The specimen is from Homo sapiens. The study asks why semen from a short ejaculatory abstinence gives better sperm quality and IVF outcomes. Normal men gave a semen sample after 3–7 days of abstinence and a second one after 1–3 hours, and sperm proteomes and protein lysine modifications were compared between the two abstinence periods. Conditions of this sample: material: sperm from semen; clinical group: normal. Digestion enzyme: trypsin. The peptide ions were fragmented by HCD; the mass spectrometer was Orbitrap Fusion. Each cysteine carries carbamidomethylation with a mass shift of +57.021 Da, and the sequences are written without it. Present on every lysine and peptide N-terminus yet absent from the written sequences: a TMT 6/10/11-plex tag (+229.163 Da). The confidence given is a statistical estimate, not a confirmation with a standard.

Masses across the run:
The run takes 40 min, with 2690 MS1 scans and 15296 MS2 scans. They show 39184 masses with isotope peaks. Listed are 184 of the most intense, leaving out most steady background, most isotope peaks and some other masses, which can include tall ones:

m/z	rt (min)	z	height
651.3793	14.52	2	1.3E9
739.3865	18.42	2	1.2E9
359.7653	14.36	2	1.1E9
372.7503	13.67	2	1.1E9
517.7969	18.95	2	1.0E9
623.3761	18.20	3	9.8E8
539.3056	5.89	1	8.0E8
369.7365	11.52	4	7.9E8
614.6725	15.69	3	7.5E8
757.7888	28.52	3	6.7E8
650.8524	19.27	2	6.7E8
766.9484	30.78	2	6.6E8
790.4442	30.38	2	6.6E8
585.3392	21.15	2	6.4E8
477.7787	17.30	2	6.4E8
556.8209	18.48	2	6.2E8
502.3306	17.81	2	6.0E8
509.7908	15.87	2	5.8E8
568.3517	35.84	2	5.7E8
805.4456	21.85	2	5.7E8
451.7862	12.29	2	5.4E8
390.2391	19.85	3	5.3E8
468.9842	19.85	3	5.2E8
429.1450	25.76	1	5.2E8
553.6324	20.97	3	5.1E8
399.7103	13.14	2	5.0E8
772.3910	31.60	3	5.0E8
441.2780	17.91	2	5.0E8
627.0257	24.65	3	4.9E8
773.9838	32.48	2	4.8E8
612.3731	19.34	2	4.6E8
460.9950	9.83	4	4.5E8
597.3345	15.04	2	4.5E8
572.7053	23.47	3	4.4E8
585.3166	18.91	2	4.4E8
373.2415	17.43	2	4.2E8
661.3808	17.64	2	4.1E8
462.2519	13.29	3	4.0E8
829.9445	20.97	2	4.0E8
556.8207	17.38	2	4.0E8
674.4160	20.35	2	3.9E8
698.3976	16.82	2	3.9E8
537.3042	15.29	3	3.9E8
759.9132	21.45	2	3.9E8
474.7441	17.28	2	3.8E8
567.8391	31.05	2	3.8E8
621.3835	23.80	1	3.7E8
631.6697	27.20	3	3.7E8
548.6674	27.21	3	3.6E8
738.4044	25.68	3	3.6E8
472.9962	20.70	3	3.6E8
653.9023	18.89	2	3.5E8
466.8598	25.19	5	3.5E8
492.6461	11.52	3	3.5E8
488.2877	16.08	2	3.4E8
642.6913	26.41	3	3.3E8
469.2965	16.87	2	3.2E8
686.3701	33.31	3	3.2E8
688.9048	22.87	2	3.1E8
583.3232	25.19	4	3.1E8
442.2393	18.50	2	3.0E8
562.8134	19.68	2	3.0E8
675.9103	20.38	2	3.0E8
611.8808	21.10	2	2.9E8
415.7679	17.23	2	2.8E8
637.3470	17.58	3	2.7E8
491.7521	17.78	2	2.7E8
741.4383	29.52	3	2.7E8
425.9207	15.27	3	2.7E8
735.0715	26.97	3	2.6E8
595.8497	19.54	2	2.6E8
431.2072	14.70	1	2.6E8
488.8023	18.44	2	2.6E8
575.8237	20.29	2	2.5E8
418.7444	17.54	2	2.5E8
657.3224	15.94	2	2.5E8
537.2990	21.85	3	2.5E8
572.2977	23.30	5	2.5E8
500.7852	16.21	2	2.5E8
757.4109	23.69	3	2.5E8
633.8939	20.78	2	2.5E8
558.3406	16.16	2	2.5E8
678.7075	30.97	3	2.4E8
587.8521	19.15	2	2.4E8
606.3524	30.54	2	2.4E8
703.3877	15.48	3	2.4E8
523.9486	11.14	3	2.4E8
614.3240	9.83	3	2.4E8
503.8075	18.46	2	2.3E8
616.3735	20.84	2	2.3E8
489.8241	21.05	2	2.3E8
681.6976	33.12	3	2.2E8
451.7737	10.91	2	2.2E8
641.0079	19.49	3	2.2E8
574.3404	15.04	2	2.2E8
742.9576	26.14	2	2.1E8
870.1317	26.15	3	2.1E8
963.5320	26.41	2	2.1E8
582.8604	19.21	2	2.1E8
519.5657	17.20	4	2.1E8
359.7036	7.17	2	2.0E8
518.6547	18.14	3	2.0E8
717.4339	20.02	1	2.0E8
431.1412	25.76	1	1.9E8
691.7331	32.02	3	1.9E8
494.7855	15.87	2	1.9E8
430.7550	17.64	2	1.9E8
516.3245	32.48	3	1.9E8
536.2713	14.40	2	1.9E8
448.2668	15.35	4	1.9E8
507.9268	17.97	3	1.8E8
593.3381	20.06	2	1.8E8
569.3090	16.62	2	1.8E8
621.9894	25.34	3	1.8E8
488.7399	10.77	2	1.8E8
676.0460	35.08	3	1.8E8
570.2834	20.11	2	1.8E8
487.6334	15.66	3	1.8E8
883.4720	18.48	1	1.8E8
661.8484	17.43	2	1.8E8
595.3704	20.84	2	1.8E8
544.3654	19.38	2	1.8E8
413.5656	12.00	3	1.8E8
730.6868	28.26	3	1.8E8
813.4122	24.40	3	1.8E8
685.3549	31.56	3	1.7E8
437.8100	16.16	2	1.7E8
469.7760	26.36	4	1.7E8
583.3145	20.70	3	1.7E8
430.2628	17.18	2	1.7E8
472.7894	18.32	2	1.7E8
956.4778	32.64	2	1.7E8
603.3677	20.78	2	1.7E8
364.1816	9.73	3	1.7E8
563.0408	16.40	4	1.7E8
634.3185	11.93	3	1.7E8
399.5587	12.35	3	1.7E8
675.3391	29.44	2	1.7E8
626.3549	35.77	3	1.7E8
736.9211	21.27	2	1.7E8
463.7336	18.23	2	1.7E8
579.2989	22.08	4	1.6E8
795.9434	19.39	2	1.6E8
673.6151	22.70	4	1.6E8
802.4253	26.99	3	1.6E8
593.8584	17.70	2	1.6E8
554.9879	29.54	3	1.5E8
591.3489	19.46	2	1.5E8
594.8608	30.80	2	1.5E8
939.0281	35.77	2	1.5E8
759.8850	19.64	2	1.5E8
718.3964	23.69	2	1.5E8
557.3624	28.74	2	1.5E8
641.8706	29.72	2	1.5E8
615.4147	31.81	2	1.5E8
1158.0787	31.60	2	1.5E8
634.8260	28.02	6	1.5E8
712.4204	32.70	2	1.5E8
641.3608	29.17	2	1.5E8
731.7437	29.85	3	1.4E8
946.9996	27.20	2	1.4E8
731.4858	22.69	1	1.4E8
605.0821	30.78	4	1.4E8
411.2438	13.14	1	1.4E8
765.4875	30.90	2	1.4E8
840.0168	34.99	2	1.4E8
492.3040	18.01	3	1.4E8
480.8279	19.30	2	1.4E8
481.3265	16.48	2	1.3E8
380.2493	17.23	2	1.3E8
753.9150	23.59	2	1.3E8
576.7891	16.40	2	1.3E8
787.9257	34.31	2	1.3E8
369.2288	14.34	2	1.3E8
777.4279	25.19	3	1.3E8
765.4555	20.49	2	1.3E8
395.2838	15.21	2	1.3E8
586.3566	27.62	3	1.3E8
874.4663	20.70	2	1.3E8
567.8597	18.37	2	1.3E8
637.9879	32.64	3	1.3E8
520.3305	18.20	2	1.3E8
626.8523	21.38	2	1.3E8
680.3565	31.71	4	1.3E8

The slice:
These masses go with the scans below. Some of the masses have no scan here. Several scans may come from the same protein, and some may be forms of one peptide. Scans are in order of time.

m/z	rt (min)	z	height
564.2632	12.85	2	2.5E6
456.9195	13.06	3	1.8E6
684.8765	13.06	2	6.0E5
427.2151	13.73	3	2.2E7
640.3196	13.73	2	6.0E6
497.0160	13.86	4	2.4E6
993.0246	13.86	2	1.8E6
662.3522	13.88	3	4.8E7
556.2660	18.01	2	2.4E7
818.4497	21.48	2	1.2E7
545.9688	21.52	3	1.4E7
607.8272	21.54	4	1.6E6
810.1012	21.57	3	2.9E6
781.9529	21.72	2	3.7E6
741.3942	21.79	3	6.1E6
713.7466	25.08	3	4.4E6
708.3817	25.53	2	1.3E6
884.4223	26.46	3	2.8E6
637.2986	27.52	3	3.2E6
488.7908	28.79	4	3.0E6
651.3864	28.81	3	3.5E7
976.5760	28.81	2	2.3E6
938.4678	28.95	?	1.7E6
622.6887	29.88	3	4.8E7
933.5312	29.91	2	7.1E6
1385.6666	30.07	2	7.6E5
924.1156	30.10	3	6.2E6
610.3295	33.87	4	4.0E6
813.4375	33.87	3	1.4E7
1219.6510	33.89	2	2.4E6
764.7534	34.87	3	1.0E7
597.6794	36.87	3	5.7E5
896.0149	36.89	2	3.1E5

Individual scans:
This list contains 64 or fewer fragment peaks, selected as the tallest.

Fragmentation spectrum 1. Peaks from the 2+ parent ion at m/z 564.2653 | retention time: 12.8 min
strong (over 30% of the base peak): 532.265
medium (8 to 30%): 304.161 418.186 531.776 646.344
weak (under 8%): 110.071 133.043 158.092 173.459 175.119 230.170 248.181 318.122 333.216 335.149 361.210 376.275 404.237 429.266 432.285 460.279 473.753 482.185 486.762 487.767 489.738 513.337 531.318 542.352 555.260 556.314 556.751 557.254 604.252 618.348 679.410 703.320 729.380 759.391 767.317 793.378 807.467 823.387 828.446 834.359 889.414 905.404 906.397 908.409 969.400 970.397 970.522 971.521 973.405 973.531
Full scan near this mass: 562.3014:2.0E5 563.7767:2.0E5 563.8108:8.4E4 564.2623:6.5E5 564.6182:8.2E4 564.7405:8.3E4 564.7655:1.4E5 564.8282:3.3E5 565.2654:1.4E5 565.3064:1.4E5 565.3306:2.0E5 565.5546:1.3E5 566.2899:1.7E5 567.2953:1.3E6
What each peak is: 175.119: y1, 335.149: y2, 482.185: y3, 767.317: y6, 361.210: b1, 460.279: b2, 531.318: b3, 646.344: b4, 793.378: b5, 158.092: y1-NH3, 318.122: y2-NH3, 418.186: y3-CH4SO, 604.252: y5-CH4SO, 703.320: y6-CH4SO, 729.380: b5-CH4SO, 889.414: b6-CH4SO, 333.216: a1, 432.285: a2, 618.348: a4, 532.265: prec-CH4SO++, 555.260: prec-H2O++, 133.043: immonium C(cam), 230.170: intact tag
First choice: MVADM[Oxidation]CR [near certain]
Source protein: Proteasome activator complex subunit 4 (PSME4, Q14997)

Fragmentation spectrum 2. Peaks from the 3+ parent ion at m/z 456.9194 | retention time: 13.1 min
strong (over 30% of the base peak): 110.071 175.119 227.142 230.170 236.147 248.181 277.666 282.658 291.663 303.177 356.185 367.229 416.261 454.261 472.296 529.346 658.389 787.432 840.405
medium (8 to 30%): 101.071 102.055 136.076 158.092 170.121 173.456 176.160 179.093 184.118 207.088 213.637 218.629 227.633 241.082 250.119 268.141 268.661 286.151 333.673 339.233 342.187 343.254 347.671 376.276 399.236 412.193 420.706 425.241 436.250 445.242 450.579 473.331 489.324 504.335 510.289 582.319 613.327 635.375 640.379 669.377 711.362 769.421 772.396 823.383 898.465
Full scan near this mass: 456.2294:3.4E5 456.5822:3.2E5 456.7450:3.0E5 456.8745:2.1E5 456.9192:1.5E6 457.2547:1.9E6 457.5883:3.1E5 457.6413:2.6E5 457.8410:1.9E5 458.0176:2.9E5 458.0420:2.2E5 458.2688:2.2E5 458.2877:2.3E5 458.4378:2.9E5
What each peak is: 175.119: y1, 303.177: y2, 416.261: y3, 529.346: y4, 658.389: y5, 787.432: y6, 367.229: b1, 184.118: b1++, 454.261: b2, 227.633: b2++, 582.319: b3, 291.663: b3++, 711.362: b4, 356.185: b4++, 840.405: b5, 420.706: b5++, 158.092: y1-NH3, 286.151: y2-NH3, 399.236: y3-NH3, 640.379: y5-H2O, 769.421: y6-H2O, 898.465: y7-NH3, 436.250: b2-H2O, 218.629: b2-H2O++, 282.658: b3-H2O++, 347.671: b4-NH3++, 823.383: b5-NH3, 412.193: b5-NH3++, 339.233: a1, 101.071: immonium Q, 102.055: immonium E, 110.071: immonium H, 230.170: intact tag
First choice: HSQEELLQR [near certain]
Source protein: Enhancer of mRNA-decapping protein 4 (EDC4, Q6P2E9)

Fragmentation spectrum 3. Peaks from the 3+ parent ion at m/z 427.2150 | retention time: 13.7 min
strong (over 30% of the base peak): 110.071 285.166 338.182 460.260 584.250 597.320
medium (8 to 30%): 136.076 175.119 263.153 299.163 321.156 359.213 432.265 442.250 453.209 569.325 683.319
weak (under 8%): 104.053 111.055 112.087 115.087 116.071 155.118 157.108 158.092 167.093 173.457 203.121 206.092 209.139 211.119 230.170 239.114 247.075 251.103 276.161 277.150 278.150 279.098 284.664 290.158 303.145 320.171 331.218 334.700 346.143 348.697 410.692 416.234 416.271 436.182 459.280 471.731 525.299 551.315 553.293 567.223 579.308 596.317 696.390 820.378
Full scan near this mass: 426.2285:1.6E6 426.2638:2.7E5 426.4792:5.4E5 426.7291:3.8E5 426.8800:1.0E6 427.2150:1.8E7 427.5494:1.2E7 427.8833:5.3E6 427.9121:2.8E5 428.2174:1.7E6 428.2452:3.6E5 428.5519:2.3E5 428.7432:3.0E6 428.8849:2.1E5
What each peak is: 175.119: y1, 338.182: y2, 453.209: y3, 584.250: y4, 683.319: y5, 820.378: y6, 410.692: y6++, 359.213: b1, 460.260: b2, 597.320: b3, 299.163: b3++, 696.390: b4, 348.697: b4++, 471.731: b6++, 157.108: y1-H2O, 158.092: y1-NH3, 320.171: y2-H2O, 321.156: y2-NH3, 436.182: y3-NH3, 567.223: y4-NH3, 442.250: b2-H2O, 579.308: b3-H2O, 290.158: b3-H2O++, 331.218: a1, 432.265: a2, 569.325: a3, 211.119: int. TH-CO, 239.114: int. TH, 247.075: int. MD, 251.103: int. DY-CO, 279.098: int. DY, 346.143: int. VMD, 104.053: immonium M, 110.071: immonium H, 112.087: immonium R-NH3, 136.076: immonium Y, 230.170: intact tag
First choice: ETHVMDYR [near certain]
Source protein: Proteasome activator complex subunit 2 (PSME2, Q9UL46)

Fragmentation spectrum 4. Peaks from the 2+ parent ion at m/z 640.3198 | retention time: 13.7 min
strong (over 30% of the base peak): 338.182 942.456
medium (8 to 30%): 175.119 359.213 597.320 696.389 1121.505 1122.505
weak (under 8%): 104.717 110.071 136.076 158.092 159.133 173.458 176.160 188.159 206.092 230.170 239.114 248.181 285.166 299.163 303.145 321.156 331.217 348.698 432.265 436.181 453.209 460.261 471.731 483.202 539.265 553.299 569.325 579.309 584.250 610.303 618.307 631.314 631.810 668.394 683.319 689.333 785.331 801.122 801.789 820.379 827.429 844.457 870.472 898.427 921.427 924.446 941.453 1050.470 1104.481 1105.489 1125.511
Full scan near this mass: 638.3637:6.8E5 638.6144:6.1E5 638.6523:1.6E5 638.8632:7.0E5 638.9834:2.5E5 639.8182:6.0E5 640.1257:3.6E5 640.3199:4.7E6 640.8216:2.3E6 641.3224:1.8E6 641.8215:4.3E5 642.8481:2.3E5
Same neutral mass as scan 3, in a different charge state and at about the same time. Recurring here: scan 3's b4++, b6++, y1, y2, y3, y4, y5 and y6.
What each peak is: 175.119: y1, 338.182: y2, 453.209: y3, 584.250: y4, 683.319: y5, 820.379: y6, 921.427: y7, 359.213: b1, 460.261: b2, 597.320: b3, 696.389: b4, 348.698: b4++, 827.429: b5, 942.456: b6, 471.731: b6++, 158.092: y1-NH3, 321.156: y2-NH3, 436.181: y3-NH3, 579.309: b3-H2O, 924.446: b6-H2O, 331.217: a1, 432.265: a2, 569.325: a3, 668.394: a4, 631.314: prec-H2O++, 631.810: prec-NH3++, 239.114: int. TH, 483.202: int. HVMD, 110.071: immonium H, 136.076: immonium Y, 230.170: intact tag
First choice: ETHVMDYR [near certain]
Source protein: Proteasome activator complex subunit 2 (PSME2, Q9UL46)

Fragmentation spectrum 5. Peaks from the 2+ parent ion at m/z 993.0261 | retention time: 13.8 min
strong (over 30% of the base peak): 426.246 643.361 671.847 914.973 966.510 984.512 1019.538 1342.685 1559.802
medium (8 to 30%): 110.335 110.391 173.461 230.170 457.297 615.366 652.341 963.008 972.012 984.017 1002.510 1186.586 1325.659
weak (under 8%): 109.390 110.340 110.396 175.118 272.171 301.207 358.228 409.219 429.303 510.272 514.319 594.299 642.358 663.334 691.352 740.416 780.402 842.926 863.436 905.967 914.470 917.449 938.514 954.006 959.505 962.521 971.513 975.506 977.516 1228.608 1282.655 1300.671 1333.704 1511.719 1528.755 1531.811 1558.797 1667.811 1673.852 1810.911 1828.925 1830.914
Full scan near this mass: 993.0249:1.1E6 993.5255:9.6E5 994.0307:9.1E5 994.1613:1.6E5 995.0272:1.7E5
What each peak is: 175.118: y1, 272.171: y2, 426.246: y4, 652.341: y6, 1019.538: y10, 510.272: y10++, 1342.685: y13, 671.847: y13++, 1528.755: y15, 842.926: y17++, 301.207: b1, 358.228: b2, 457.297: b3, 514.319: b4, 643.361: b5, 740.416: b6, 966.510: b8, 1333.704: b12, 1559.802: b14, 780.402: b14++, 1810.911: b17, 905.967: b17++, 409.219: y4-NH3, 1002.510: y10-NH3, 1228.608: y12-NH3, 1325.659: y13-NH3, 663.334: y13-NH3++, 1511.719: y15-NH3, 1667.811: y17-NH3, 429.303: a3, 615.366: a5, 938.514: a8, 1531.811: a14, 984.017: prec-H2O++, 984.512: prec-NH3++, 594.299: int. PEPGGR, 230.170: intact tag
First choice: AGVGEPPEPGGRPEPGPR [near certain]
Source protein: Proteasome activator complex subunit 4 (PSME4, Q14997)

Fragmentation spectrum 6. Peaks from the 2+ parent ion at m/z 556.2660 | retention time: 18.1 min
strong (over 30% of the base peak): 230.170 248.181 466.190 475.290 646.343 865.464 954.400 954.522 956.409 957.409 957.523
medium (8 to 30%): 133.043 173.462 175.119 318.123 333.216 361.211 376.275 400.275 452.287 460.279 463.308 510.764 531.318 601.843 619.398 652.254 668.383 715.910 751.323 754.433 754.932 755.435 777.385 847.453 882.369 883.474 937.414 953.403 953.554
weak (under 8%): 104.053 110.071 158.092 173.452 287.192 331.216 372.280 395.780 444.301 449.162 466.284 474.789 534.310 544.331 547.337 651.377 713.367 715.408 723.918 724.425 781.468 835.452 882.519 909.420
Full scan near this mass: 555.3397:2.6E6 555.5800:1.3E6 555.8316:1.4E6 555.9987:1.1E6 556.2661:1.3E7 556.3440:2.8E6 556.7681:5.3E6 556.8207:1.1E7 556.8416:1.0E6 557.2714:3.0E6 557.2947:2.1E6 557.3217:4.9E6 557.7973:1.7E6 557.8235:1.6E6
Relative to scan 1, this peptide measures about 16.00 Da lighter. The peaks in common include scan 1's b1, b2, b3, b4 and y1. Shifted by that mass: scan 1's b5 to 777.385, y3 to 466.190, y6 to 751.323.
What each peak is: 175.119: y1, 466.190: y3, 652.254: y5, 751.323: y6, 361.211: b1, 460.279: b2, 531.318: b3, 646.343: b4, 777.385: b5, 937.414: b6, 158.092: y1-NH3, 318.123: y2-NH3, 449.162: y3-NH3, 333.216: a1, 909.420: a6, 104.053: immonium M, 133.043: immonium C(cam), 230.170: intact tag
First choice: MVADMCR [near certain]
Source protein: Proteasome activator complex subunit 4 (PSME4, Q14997)

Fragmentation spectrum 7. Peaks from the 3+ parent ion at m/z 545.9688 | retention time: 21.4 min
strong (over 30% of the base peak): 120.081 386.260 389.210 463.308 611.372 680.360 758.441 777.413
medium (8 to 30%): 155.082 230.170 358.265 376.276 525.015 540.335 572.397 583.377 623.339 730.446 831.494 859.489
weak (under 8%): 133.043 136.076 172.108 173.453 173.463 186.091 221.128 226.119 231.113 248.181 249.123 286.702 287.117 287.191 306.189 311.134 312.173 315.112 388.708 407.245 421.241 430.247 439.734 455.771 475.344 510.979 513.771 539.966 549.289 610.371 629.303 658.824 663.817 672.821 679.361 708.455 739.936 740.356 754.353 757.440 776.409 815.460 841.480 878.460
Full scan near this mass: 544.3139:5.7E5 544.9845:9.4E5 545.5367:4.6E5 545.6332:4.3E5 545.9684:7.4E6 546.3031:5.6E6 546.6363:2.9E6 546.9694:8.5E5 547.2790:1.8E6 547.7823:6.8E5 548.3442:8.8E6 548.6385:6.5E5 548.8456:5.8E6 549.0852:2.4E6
What each peak is: 376.276: y1, 463.308: y2, 623.339: y3, 312.173: y3++, 680.360: y4, 777.413: y5, 389.210: y5++, 878.460: y6, 439.734: y6++, 287.191: b1, 386.260: b2, 540.335: b4, 611.372: b5, 758.441: b6, 859.489: b7, 841.480: b7-H2O, 358.265: a2, 583.377: a5, 730.446: a6, 831.494: a7, 539.966: prec-H2O+++, 155.082: int. PG, 221.128: int. FT-CO, 226.119: int. PGA, 231.113: int. FT-H2O, 249.123: int. FT, 315.112: int. PGC, 120.081: immonium F, 133.043: immonium C(cam), 230.170: intact tag
First choice: GVPGAFTPGCSK [near certain]
Source protein: Peroxiredoxin-5, mitochondrial (PRDX5, P30044)

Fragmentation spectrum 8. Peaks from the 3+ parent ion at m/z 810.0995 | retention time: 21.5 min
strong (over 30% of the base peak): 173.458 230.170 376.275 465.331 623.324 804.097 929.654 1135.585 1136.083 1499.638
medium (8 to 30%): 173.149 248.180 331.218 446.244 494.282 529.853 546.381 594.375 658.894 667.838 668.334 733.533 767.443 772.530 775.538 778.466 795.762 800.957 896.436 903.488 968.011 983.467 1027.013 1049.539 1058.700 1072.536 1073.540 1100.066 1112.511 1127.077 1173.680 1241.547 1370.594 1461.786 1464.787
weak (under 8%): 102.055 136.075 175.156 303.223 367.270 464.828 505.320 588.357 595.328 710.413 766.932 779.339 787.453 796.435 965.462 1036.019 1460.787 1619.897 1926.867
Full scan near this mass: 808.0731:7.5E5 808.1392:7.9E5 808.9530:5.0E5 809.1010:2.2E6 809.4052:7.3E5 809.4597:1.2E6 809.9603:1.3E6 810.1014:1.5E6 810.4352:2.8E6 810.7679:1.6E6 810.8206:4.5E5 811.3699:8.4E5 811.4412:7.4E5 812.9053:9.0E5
What each peak is: 376.275: y1, 733.533: y2, 367.270: y2++, 929.654: y4, 465.331: y4++, 1058.700: y5, 529.853: y5++, 594.375: y6++, 658.894: y7++, 766.932: y9++, 1619.897: y10, 903.488: y11++, 968.011: y12++, 1049.539: y13++, 331.218: b1, 494.282: b2, 623.324: b3, 896.436: b5, 983.467: b6, 1112.511: b7, 1241.547: b8, 1370.594: b9, 1499.638: b10, 1027.013: b13++, 965.462: b6-H2O, 303.223: a1, 595.328: a3, 804.097: prec-H2O+++, 102.055: immonium E, 136.075: immonium Y, 230.170: intact tag
First choice: TYEWSSEEEEPVKK [near certain]
Source protein: Atlastin-1 (ATL1, Q8WXF7)

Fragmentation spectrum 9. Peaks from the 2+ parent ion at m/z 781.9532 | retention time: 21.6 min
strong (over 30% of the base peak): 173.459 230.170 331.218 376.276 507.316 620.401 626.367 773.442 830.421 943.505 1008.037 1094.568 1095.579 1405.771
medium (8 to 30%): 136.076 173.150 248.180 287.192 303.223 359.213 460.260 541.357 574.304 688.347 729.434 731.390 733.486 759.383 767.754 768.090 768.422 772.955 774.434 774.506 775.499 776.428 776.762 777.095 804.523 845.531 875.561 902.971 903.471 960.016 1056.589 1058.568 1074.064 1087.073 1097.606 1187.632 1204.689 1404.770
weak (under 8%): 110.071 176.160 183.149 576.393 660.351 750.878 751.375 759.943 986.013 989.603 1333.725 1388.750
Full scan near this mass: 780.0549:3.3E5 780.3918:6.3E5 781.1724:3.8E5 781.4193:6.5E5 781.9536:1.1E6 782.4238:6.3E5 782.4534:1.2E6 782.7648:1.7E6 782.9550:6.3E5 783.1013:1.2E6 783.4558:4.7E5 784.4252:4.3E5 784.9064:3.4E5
What each peak is: 376.276: y1, 507.316: y2, 620.401: y3, 733.486: y4, 804.523: y5, 875.561: y6, 989.603: y7, 1204.689: y9, 359.213: b1, 460.260: b2, 574.304: b3, 688.347: b4, 759.383: b5, 830.421: b6, 943.505: b7, 1056.589: b8, 1187.632: b9, 331.218: a1, 660.351: a4, 731.390: a5, 772.955: prec-H2O++, 773.442: prec-NH3++, 230.170: intact tag
First choice: ETNNAAIIMK [near certain]
Source protein: Glia maturation factor beta (GMFB, P60983)

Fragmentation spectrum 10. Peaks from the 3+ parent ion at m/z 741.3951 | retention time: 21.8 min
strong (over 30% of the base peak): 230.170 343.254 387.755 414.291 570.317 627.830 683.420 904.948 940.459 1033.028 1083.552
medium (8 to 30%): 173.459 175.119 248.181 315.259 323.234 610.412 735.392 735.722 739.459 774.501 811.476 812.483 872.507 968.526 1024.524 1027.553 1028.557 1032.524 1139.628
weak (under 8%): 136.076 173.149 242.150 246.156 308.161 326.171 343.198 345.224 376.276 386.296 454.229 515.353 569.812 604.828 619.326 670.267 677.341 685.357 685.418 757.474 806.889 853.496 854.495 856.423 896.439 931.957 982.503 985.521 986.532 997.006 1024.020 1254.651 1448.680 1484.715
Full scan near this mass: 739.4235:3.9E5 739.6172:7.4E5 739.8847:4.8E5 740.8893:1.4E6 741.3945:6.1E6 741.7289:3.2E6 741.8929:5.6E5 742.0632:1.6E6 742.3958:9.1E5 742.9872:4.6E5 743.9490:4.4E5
What each peak is: 175.119: y1, 323.234: y3++, 774.501: y4, 387.755: y4++, 1139.628: y7, 570.317: y7++, 1254.651: y8, 627.830: y8++, 806.889: y11++, 856.423: y12++, 904.948: y13++, 940.459: y14++, 343.254: b1, 414.291: b2, 610.412: b4, 739.459: b5, 853.496: b6, 968.526: b7, 1083.552: b8, 1448.680: b11, 1024.524: b14++, 515.353: y2-NH3, 757.474: y4-NH3, 872.507: y5-NH3, 896.439: y13-NH3++, 931.957: y14-NH3++, 315.259: a1, 386.296: a2, 735.392: prec-H2O+++, 735.722: prec-NH3+++, 308.161: int. PVE-H2O, 326.171: int. PVE, 670.267: int. PVENDN[Deamidated], 136.076: immonium Y, 230.170: intact tag
First choice: IAPVENDN[Deamidated]SYDELKR [near certain]
Source protein: Proteasome activator complex subunit 4 (PSME4, Q14997)

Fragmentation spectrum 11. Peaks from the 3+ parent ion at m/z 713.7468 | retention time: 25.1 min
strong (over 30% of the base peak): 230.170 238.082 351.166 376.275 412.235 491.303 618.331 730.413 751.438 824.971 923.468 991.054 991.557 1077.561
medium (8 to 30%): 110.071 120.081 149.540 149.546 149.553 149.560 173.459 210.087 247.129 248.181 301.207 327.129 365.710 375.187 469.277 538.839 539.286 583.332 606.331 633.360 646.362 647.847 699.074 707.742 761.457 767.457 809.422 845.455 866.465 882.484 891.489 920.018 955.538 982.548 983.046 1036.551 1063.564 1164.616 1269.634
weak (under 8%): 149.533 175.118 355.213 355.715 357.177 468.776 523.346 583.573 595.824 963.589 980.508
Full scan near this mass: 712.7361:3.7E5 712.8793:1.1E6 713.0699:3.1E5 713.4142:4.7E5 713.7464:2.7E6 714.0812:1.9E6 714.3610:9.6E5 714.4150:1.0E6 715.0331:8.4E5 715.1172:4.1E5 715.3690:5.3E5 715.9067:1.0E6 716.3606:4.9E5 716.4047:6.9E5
What each peak is: 376.275: y1, 491.303: y2, 606.331: y3, 963.589: y4, 538.839: y5++, 1063.564: b7, 767.457: b9++, 824.971: b10++, 882.484: b11++, 707.742: prec-H2O+++, 120.081: immonium F, 230.170: intact tag
First choice: EEMLALFLKDN[Deamidated]K [long shot]
Source protein: GRB10-interacting GYF protein 2 (GIGYF2, Q6Y7W6), if the peptide is right

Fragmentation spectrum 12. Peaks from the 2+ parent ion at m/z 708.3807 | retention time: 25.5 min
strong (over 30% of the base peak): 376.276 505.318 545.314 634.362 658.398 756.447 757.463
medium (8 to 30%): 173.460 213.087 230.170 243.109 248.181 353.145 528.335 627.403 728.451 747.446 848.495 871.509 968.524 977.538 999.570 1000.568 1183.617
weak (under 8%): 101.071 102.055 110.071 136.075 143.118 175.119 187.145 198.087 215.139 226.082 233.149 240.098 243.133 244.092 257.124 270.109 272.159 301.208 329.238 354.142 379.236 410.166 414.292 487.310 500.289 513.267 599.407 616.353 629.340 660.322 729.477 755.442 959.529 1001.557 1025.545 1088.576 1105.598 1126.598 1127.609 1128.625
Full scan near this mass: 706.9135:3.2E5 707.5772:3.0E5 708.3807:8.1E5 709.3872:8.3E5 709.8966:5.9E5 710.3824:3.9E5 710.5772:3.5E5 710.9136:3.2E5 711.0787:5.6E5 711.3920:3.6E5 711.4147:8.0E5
What each peak is: 233.149: y2, 660.322: y7, 301.208: b1, 414.292: b2, 528.335: b3, 627.403: b4, 756.447: b5, 968.524: b7, 1025.545: b8, 1126.598: b9, 1183.617: b10, 102.055: y1-H2O, 215.139: y2-H2O, 272.159: y3-H2O, 599.407: a4, 728.451: a5, 270.109: int. PDG, 230.170: intact tag
First choice: ALNVEPDGTGLT [near certain]
Source protein: Peroxiredoxin-5, mitochondrial (PRDX5, P30044)

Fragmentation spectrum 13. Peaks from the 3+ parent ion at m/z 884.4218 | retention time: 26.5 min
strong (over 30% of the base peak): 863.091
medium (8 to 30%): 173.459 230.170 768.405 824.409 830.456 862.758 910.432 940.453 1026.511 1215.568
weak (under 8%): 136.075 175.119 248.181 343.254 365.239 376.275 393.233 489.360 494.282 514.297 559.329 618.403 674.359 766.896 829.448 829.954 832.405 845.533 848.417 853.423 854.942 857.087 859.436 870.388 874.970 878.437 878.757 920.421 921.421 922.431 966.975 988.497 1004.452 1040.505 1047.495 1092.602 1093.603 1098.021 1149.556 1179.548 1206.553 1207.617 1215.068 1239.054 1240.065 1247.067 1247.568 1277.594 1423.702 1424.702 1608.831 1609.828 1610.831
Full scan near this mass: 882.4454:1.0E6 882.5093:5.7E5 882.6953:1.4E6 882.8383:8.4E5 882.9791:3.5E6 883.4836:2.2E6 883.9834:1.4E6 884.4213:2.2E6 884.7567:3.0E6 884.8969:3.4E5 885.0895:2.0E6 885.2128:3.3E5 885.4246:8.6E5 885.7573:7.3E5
What each peak is: 175.119: y1, 832.405: y6, 1004.452: y8, 393.233: b1, 494.282: b2, 870.388: b5, 766.896: b9++, 824.409: b10++, 910.432: b12++, 966.975: b13++, 1040.505: b14++, 768.405: y6-CH4SO, 940.453: y8-CH4SO, 365.239: a1, 863.091: prec-CH4SO+++, 136.075: immonium Y, 230.170: intact tag
First choice: YTSCETGFKDGDLFM[Oxidation]SYR [near certain]
Source protein: Cytosolic purine 5'-nucleotidase (NT5C2, P49902)
Likely interfering peptide: ITDDMDQVELK, charge 2, m/z 882.97; its peaks: 376.275: y1, 489.360: y2, 559.329: b3, 618.403: y3, 674.359: b4, 845.533: y5, 920.421: b6

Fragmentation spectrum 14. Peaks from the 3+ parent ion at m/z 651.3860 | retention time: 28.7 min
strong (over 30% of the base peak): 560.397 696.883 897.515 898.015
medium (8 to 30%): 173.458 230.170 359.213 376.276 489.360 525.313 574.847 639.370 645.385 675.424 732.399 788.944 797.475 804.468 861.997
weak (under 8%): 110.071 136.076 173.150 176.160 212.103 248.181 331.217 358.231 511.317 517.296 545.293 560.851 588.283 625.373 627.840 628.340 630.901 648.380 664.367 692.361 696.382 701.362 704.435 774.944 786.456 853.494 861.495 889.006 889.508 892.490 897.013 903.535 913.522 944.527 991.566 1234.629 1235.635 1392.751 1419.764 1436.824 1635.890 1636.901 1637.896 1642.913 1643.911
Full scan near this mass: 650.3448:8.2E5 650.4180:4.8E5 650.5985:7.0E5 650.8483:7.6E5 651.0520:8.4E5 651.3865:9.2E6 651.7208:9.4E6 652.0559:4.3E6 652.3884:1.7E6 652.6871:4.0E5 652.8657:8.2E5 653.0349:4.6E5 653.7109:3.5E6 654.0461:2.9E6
What each peak is: 376.276: y1, 489.360: y2, 560.397: y3, 675.424: y4, 804.468: y5, 903.535: y6, 630.901: y7++, 704.435: y8++, 797.475: y9++, 359.213: b1, 545.293: b2, 692.361: b3, 525.313: b4++, 574.847: b5++, 639.370: b6++, 1392.751: b7, 696.883: b7++, 732.399: b8++, 788.944: b9++, 786.456: y5-H2O, 331.217: a1, 517.296: a2, 664.367: a3, 645.385: prec-H2O+++, 230.170: intact tag
First choice: EWFKVEDAIK [near certain]
Source protein: Diphosphoinositol polyphosphate phosphohydrolase 2 (NUDT4, Q9NZJ9) (or a close relative)

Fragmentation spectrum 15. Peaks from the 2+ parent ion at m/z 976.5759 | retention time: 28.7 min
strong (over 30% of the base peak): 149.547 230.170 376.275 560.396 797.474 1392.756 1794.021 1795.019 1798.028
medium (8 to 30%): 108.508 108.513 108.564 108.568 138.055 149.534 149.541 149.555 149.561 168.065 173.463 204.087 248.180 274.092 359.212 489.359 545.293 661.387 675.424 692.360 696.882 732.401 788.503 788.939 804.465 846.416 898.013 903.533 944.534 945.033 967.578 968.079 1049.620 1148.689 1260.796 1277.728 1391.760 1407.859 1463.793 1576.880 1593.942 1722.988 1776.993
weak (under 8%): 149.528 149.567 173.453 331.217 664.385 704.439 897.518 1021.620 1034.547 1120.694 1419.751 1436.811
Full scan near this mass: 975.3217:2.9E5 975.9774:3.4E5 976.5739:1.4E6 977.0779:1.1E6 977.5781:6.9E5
The same neutral mass as scan 14, at another charge and at about the same time. The peaks in common include that scan's y1, y2, y3, y4, y5, y6, y8++ and y9++.
What each peak is: 376.275: y1, 489.359: y2, 560.396: y3, 675.424: y4, 804.465: y5, 903.533: y6, 1260.796: y7, 1407.859: y8, 704.439: y8++, 1593.942: y9, 797.474: y9++, 359.212: b1, 545.293: b2, 692.360: b3, 1049.620: b4, 1148.689: b5, 1277.728: b6, 1392.756: b7, 696.882: b7++, 1463.793: b8, 732.401: b8++, 1576.880: b9, 788.939: b9++, 331.217: a1, 1021.620: a4, 1120.694: a5, 967.578: prec-H2O++, 230.170: intact tag, 968.079: prec-H2O++ isotope
First choice: EWFKVEDAIK [near certain]
Source protein: Diphosphoinositol polyphosphate phosphohydrolase 2 (NUDT4, Q9NZJ9) (or a close relative)

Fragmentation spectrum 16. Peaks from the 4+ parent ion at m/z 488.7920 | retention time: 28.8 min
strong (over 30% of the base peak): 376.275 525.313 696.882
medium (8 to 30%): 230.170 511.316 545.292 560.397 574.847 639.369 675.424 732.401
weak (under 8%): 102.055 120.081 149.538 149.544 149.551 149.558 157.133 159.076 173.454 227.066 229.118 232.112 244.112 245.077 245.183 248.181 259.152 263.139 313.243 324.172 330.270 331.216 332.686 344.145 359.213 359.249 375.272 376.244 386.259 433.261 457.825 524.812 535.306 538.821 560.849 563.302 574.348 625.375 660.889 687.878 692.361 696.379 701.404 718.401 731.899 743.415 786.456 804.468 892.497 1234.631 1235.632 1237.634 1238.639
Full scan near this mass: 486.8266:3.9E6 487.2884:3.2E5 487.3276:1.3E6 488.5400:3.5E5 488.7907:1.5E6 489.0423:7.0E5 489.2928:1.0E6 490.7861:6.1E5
The same neutral mass as scan 15, at another charge and at about the same time. Shared peaks include scan 15's b2, b3, b7++, b8++, y1, y3, y4 and y5.
What each peak is: 376.275: y1, 245.183: y2++, 560.397: y3, 675.424: y4, 804.468: y5, 359.213: b1, 545.292: b2, 692.361: b3, 525.313: b4++, 574.847: b5++, 639.369: b6++, 696.882: b7++, 732.401: b8++, 359.249: y1-NH3, 786.456: y5-H2O, 687.878: b7-H2O++, 331.216: a1, 227.066: int. ED-H2O, 229.118: int. VE, 245.077: int. ED, 344.145: int. VED, 701.404: int. KVED, 102.055: immonium E, 120.081: immonium F, 230.170: intact tag
First choice: EWFKVEDAIK [near certain]
Source protein: Diphosphoinositol polyphosphate phosphohydrolase 2 (NUDT4, Q9NZJ9) (or a close relative)

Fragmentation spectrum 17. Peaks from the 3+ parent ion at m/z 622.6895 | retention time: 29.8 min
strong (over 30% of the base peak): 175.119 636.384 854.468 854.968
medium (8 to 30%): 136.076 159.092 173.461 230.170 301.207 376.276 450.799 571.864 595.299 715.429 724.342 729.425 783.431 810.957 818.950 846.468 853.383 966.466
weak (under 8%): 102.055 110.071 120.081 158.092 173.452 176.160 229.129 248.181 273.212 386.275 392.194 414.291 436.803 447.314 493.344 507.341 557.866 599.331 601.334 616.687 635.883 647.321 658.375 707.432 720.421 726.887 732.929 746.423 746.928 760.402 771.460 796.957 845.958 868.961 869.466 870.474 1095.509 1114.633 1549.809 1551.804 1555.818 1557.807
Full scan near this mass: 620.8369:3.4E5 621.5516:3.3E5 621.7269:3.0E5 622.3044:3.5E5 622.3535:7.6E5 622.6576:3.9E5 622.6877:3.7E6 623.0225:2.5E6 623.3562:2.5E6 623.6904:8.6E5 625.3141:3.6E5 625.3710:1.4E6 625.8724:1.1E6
What each peak is: 175.119: y1, 595.299: y4, 724.342: y5, 853.383: y6, 966.466: y7, 1095.509: y8, 726.887: y9++, 783.431: y10++, 301.207: b1, 414.291: b2, 386.275: b3++, 450.799: b4++, 507.341: b5++, 571.864: b6++, 636.384: b7++, 729.425: b8++, 810.957: b9++, 846.468: b10++, 158.092: y1-NH3, 229.129: y2-NH3, 392.194: y3-NH3, 720.421: b8-H2O++, 273.212: a1, 616.687: prec-H2O+++, 102.055: immonium E, 136.076: immonium Y, 159.092: immonium W, 230.170: intact tag
First choice: AIKELEEWYAR [near certain]
Source protein: Clathrin light chain A (CLTA, P09496)

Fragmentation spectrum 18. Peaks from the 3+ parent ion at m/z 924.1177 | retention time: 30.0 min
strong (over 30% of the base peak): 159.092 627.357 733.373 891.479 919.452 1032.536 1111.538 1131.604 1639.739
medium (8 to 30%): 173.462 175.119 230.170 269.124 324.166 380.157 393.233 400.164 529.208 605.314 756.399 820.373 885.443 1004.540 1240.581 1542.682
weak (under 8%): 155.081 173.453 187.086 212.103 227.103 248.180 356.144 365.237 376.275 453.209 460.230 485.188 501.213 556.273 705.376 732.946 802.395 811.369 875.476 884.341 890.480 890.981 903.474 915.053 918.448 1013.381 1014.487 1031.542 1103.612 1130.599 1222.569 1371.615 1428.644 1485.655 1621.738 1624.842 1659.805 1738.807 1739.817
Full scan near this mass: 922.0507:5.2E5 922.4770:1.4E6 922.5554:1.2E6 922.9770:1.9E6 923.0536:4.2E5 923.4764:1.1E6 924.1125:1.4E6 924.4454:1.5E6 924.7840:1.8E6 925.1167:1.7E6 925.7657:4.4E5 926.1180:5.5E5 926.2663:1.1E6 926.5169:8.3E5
What each peak is: 175.119: y1, 627.357: y7, 756.399: y8, 885.443: y9, 1014.487: y10, 1111.538: y11, 556.273: y11++, 1240.581: y12, 1371.615: y13, 1428.644: y14, 1485.655: y15, 1542.682: y16, 1639.739: y17, 820.373: y17++, 1738.807: y18, 393.233: b1, 605.314: b3, 733.373: b4, 919.452: b5, 1032.536: b6, 1131.604: b7, 1659.805: b13, 1222.569: y12-H2O, 1621.738: y17-H2O, 811.369: y17-H2O++, 1739.817: b14-NH3, 365.237: a1, 705.376: a4, 1004.540: a6, 1103.612: a7, 918.448: prec-NH3+++, 155.081: int. PG, 212.103: int. PGG, 227.103: int. EP, 269.124: int. PGGG, 356.144: int. EPE, 400.164: int. PGGGM, 485.188: int. EPEE, 529.208: int. PGGGME, 159.092: immonium W, 230.170: intact tag
First choice: YPDQWIVPGGGMEPEEEPGGAAVR [near certain]
Source protein: Diphosphoinositol polyphosphate phosphohydrolase 2 (NUDT4, Q9NZJ9) (or a close relative)

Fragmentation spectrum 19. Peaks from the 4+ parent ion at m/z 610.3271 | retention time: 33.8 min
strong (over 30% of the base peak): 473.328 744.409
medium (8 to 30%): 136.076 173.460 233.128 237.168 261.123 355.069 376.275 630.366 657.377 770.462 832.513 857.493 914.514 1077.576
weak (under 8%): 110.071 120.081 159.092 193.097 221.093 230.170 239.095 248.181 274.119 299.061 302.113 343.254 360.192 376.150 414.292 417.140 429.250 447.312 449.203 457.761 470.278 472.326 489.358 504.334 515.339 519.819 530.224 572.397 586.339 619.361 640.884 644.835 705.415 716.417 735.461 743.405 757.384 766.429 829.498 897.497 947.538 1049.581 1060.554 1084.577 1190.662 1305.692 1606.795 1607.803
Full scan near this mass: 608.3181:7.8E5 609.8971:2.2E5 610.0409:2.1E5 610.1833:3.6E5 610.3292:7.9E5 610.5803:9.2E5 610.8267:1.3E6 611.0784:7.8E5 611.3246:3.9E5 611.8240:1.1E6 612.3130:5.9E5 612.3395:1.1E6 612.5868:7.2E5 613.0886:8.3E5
What each peak is: 376.275: y1, 473.328: y2, 237.168: y2++, 572.397: y3, 735.461: y4, 832.513: y5, 947.538: y6, 343.254: b1, 414.292: b2, 515.339: b3, 630.366: b4, 744.409: b5, 857.493: b6, 914.514: b7, 1077.576: b8, 1190.662: b9, 1305.692: b10, 1606.795: b12, 1060.554: b8-NH3, 716.417: a5, 829.498: a6, 1049.581: a8, 193.097: int. GY-CO, 221.093: int. GY, 233.128: int. PY-CO, 261.123: int. PY, 274.119: int. DW-CO, 302.113: int. DW, 360.192: int. PYV, 376.150: int. DPY, 417.140: int. DWD, 449.203: int. GYID, 530.224: int. IDWD, 136.076: immonium Y, 159.092: immonium W, 230.170: intact tag, 1607.803: b12 isotope
First choice: LATDNIGYIDWDPYVPK [very likely]
Source protein: Proteasome activator complex subunit 4 (PSME4, Q14997)

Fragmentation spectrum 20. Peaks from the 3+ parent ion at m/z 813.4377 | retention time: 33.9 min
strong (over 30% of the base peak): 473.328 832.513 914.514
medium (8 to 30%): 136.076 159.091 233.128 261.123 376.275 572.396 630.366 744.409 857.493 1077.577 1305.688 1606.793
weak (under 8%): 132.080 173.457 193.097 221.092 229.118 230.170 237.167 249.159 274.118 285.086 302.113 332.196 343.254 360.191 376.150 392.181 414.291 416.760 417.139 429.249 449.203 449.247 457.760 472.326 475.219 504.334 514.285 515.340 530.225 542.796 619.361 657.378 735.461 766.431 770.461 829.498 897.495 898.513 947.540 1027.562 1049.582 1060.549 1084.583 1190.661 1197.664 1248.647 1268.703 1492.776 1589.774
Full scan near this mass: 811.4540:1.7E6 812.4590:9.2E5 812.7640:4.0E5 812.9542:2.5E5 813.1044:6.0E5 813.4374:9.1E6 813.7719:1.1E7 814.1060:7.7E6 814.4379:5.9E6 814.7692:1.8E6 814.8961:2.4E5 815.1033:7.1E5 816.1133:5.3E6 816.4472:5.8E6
Same neutral mass as scan 19, at another charge and at about the same time. The peaks in common include scan 19's b12, y1, y2, y2++, y3, y4, y5 and y6.
What each peak is: 376.275: y1, 473.328: y2, 237.167: y2++, 572.396: y3, 735.461: y4, 832.513: y5, 416.760: y5++, 947.540: y6, 1248.647: y8, 343.254: b1, 414.291: b2, 515.340: b3, 630.366: b4, 744.409: b5, 857.493: b6, 914.514: b7, 1077.577: b8, 1190.661: b9, 1305.688: b10, 1606.793: b12, 897.495: b7-NH3, 1060.549: b8-NH3, 1589.774: b12-NH3, 829.498: a6, 1049.582: a8, 193.097: int. GY-CO, 221.092: int. GY, 229.118: int. ID, 233.128: int. PY-CO, 261.123: int. PY, 274.118: int. DW-CO, 302.113: int. DW, 360.191: int. PYV, 376.150: int. DPY, 392.181: int. YID, 417.139: int. DWD, 449.203: int. GYID, 475.219: int. DPYV, 530.225: int. IDWD, 136.076: immonium Y, 159.091: immonium W, 230.170: intact tag
First choice: LATDNIGYIDWDPYVPK [near certain]
Source protein: Proteasome activator complex subunit 4 (PSME4, Q14997)
Likely interfering peptide: VQEAIQEGIASATM[Oxidation]FDGAK, charge 3, m/z 814.09; its peaks: 504.334: y3, 619.361: y4, 657.378: b4, 766.431: y5, 770.461: b5, 898.513: b6, 1027.562: b7, 1084.583: b8, 1197.664: b9, 1268.703: b10

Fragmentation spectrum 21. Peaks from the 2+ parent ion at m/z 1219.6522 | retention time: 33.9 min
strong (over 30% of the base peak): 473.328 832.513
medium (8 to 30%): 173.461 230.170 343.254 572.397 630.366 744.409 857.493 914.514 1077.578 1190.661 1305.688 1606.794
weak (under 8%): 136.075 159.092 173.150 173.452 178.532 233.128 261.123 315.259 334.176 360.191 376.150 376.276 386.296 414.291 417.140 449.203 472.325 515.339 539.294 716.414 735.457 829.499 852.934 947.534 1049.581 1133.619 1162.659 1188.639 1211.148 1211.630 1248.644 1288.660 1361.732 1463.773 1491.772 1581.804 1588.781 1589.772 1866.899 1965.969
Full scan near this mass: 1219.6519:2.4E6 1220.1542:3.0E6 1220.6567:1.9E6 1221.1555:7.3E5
The same neutral mass as scan 20, at another charge and at about the same time. Shared peaks include that scan's b12, y1, y2, y3, y4, y5, y6 and y8.
What each peak is: 376.276: y1, 473.328: y2, 572.397: y3, 735.457: y4, 832.513: y5, 947.534: y6, 1133.619: y7, 1248.644: y8, 1361.732: y9, 1581.804: y11, 343.254: b1, 414.291: b2, 515.339: b3, 630.366: b4, 744.409: b5, 857.493: b6, 914.514: b7, 1077.578: b8, 1190.661: b9, 1305.688: b10, 1491.772: b11, 1606.794: b12, 1866.899: b14, 1965.969: b15, 1288.660: b10-NH3, 1588.781: b12-H2O, 1589.772: b12-NH3, 315.259: a1, 386.296: a2, 716.414: a5, 829.499: a6, 1049.581: a8, 1162.659: a9, 1463.773: a11, 1211.148: prec-NH3++, 233.128: int. PY-CO, 261.123: int. PY, 334.176: int. IGY, 360.191: int. PYV, 376.150: int. DPY, 417.140: int. DWD, 449.203: int. GYID, 136.075: immonium Y, 159.092: immonium W, 230.170: intact tag
First choice: LATDNIGYIDWDPYVPK [near certain]
Source protein: Proteasome activator complex subunit 4 (PSME4, Q14997)

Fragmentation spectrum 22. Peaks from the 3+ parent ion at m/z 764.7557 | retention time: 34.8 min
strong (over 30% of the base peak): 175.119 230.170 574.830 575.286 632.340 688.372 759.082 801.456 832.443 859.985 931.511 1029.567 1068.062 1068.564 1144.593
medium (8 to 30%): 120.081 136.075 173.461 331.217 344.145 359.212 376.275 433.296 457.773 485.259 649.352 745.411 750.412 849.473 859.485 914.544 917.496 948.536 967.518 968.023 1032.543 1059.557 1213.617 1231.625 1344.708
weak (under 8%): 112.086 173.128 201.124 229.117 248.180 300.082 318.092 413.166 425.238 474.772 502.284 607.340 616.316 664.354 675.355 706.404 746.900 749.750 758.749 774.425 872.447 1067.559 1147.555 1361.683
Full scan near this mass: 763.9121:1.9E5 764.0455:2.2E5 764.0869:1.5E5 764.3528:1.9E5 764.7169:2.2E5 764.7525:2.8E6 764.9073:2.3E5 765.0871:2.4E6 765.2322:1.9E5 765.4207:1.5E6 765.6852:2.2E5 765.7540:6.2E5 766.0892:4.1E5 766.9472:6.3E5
What each peak is: 175.119: y1, 331.217: y2, 502.284: y4, 649.352: y5, 849.473: y7, 425.238: y7++, 948.536: y8, 474.772: y8++, 574.830: y10++, 632.340: y11++, 859.485: y15++, 967.518: y17++, 359.212: b1, 575.286: b3, 688.372: b4, 801.456: b5, 914.544: b6, 1029.567: b7, 1144.593: b8, 1231.625: b9, 1344.708: b10, 1059.557: b17++, 485.259: y4-NH3, 745.411: y6-NH3, 832.443: y7-NH3, 931.511: y8-NH3, 1361.683: y12-NH3, 1213.617: b9-H2O, 758.749: prec-H2O+++, 759.082: prec-NH3+++, 173.128: int. SL-CO, 201.124: int. SL, 229.117: int. DL, 300.082: int. DDS-H2O, 318.092: int. DDS, 344.145: int. LDD, 112.086: immonium R-NH3, 120.081: immonium F, 230.170: intact tag, 859.985: y15++ isotope, 968.023: y17++ isotope
First choice: ETDLLLDDSLVSIFGNRR [very likely]
Source protein: Peroxiredoxin-5, mitochondrial (PRDX5, P30044)

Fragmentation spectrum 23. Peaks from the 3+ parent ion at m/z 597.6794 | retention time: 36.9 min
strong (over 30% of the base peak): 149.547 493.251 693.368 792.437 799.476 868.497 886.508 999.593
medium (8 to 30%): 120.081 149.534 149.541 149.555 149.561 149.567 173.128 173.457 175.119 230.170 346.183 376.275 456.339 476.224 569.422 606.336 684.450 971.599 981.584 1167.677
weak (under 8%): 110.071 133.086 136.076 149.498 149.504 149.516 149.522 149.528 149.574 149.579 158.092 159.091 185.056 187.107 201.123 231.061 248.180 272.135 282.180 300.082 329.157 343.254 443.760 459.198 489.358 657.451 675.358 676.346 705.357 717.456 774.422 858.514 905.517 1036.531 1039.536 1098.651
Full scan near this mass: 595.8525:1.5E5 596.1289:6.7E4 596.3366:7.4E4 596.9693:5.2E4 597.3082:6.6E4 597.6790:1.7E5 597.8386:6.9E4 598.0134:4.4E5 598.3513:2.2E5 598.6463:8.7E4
What each peak is: 175.119: y1, 346.183: y3, 493.251: y4, 606.336: y5, 693.368: y6, 792.437: y7, 905.517: y8, 343.254: b1, 456.339: b2, 569.422: b3, 684.450: b4, 799.476: b5, 886.508: b6, 999.593: b7, 1098.651: b8, 158.092: y1-NH3, 272.135: y2-NH3, 329.157: y3-NH3, 476.224: y4-NH3, 675.358: y6-H2O, 676.346: y6-NH3, 774.422: y7-H2O, 868.497: b6-H2O, 981.584: b7-H2O, 1167.677: b9-H2O, 858.514: a6, 971.599: a7, 173.128: int. SL-CO, 187.107: int. VS, 201.123: int. SL, 231.061: int. DD, 120.081: immonium F, 230.170: intact tag
First choice: LLLDDSLVSIFGNR [near certain]
Source protein: Peroxiredoxin-5, mitochondrial (PRDX5, P30044)

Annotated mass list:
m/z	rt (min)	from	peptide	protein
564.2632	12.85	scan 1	MVADM[Oxidation]CR	PSME4
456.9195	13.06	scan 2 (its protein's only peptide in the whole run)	HSQEELLQR	EDC4 (rests on one peptide)
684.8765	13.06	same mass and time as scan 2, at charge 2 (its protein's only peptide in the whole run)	HSQEELLQR	EDC4 (rests on one peptide)
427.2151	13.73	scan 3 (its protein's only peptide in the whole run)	ETHVMDYR	PSME2 (rests on one peptide)
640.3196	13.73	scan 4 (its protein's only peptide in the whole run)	ETHVMDYR	PSME2 (rests on one peptide)
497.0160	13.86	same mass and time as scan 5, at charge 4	AGVGEPPEPGGRPEPGPR	PSME4
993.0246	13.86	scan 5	AGVGEPPEPGGRPEPGPR	PSME4
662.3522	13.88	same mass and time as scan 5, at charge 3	AGVGEPPEPGGRPEPGPR	PSME4
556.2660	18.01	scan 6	MVADMCR	PSME4
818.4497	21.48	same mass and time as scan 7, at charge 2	GVPGAFTPGCSK	PRDX5
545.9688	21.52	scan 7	GVPGAFTPGCSK	PRDX5
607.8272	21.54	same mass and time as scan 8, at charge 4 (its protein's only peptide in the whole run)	TYEWSSEEEEPVKK	ATL1 (rests on one peptide)
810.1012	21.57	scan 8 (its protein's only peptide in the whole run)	TYEWSSEEEEPVKK	ATL1 (rests on one peptide)
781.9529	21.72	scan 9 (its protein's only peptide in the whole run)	ETNNAAIIMK	GMFB (rests on one peptide)
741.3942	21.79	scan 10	IAPVENDN[Deamidated]SYDELKR	PSME4
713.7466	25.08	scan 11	EEMLALFLKDN[Deamidated]K (only a guess)	GIGYF2, if the peptide is right
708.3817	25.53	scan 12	ALNVEPDGTGLT	PRDX5
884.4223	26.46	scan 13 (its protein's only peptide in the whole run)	YTSCETGFKDGDLFM[Oxidation]SYR	NT5C2 (rests on one peptide)
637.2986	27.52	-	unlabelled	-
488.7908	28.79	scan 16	EWFKVEDAIK	NUDT4 (or a close relative)
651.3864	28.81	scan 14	EWFKVEDAIK	NUDT4 (or a close relative)
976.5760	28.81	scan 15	EWFKVEDAIK	NUDT4 (or a close relative)
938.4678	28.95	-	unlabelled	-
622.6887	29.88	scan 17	AIKELEEWYAR	CLTA
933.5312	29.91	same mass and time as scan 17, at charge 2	AIKELEEWYAR	CLTA
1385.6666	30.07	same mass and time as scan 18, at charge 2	YPDQWIVPGGGMEPEEEPGGAAVR	NUDT4 (or a close relative)
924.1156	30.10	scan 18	YPDQWIVPGGGMEPEEEPGGAAVR	NUDT4 (or a close relative)
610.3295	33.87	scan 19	LATDNIGYIDWDPYVPK	PSME4
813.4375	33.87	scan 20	LATDNIGYIDWDPYVPK	PSME4
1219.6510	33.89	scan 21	LATDNIGYIDWDPYVPK	PSME4
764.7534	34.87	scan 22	ETDLLLDDSLVSIFGNRR	PRDX5
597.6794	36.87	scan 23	LLLDDSLVSIFGNR	PRDX5
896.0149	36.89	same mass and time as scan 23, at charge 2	LLLDDSLVSIFGNR	PRDX5

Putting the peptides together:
- Scans 1, 5, 6, 10, 19, 20 and 21: 4 peptides of Proteasome activator complex subunit 4 (PSME4, Q14997). These scans cover residues 7-24, 262-278, 626-632 and 1606-1620 of its 1843 residues.
- Scans 7, 12, 22 and 23: 4 peptides of Peroxiredoxin-5, mitochondrial (PRDX5, P30044). These scans cover residues 91-102, 160-177 and 192-203 of its 214 residues.
- Scans 14, 15, 16 and 18: 2 peptides of Diphosphoinositol polyphosphate phosphohydrolase 2 (NUDT4, Q9NZJ9). These scans cover residues 42-65 and 118-127 of its 180 residues. Each could also come from a close relative.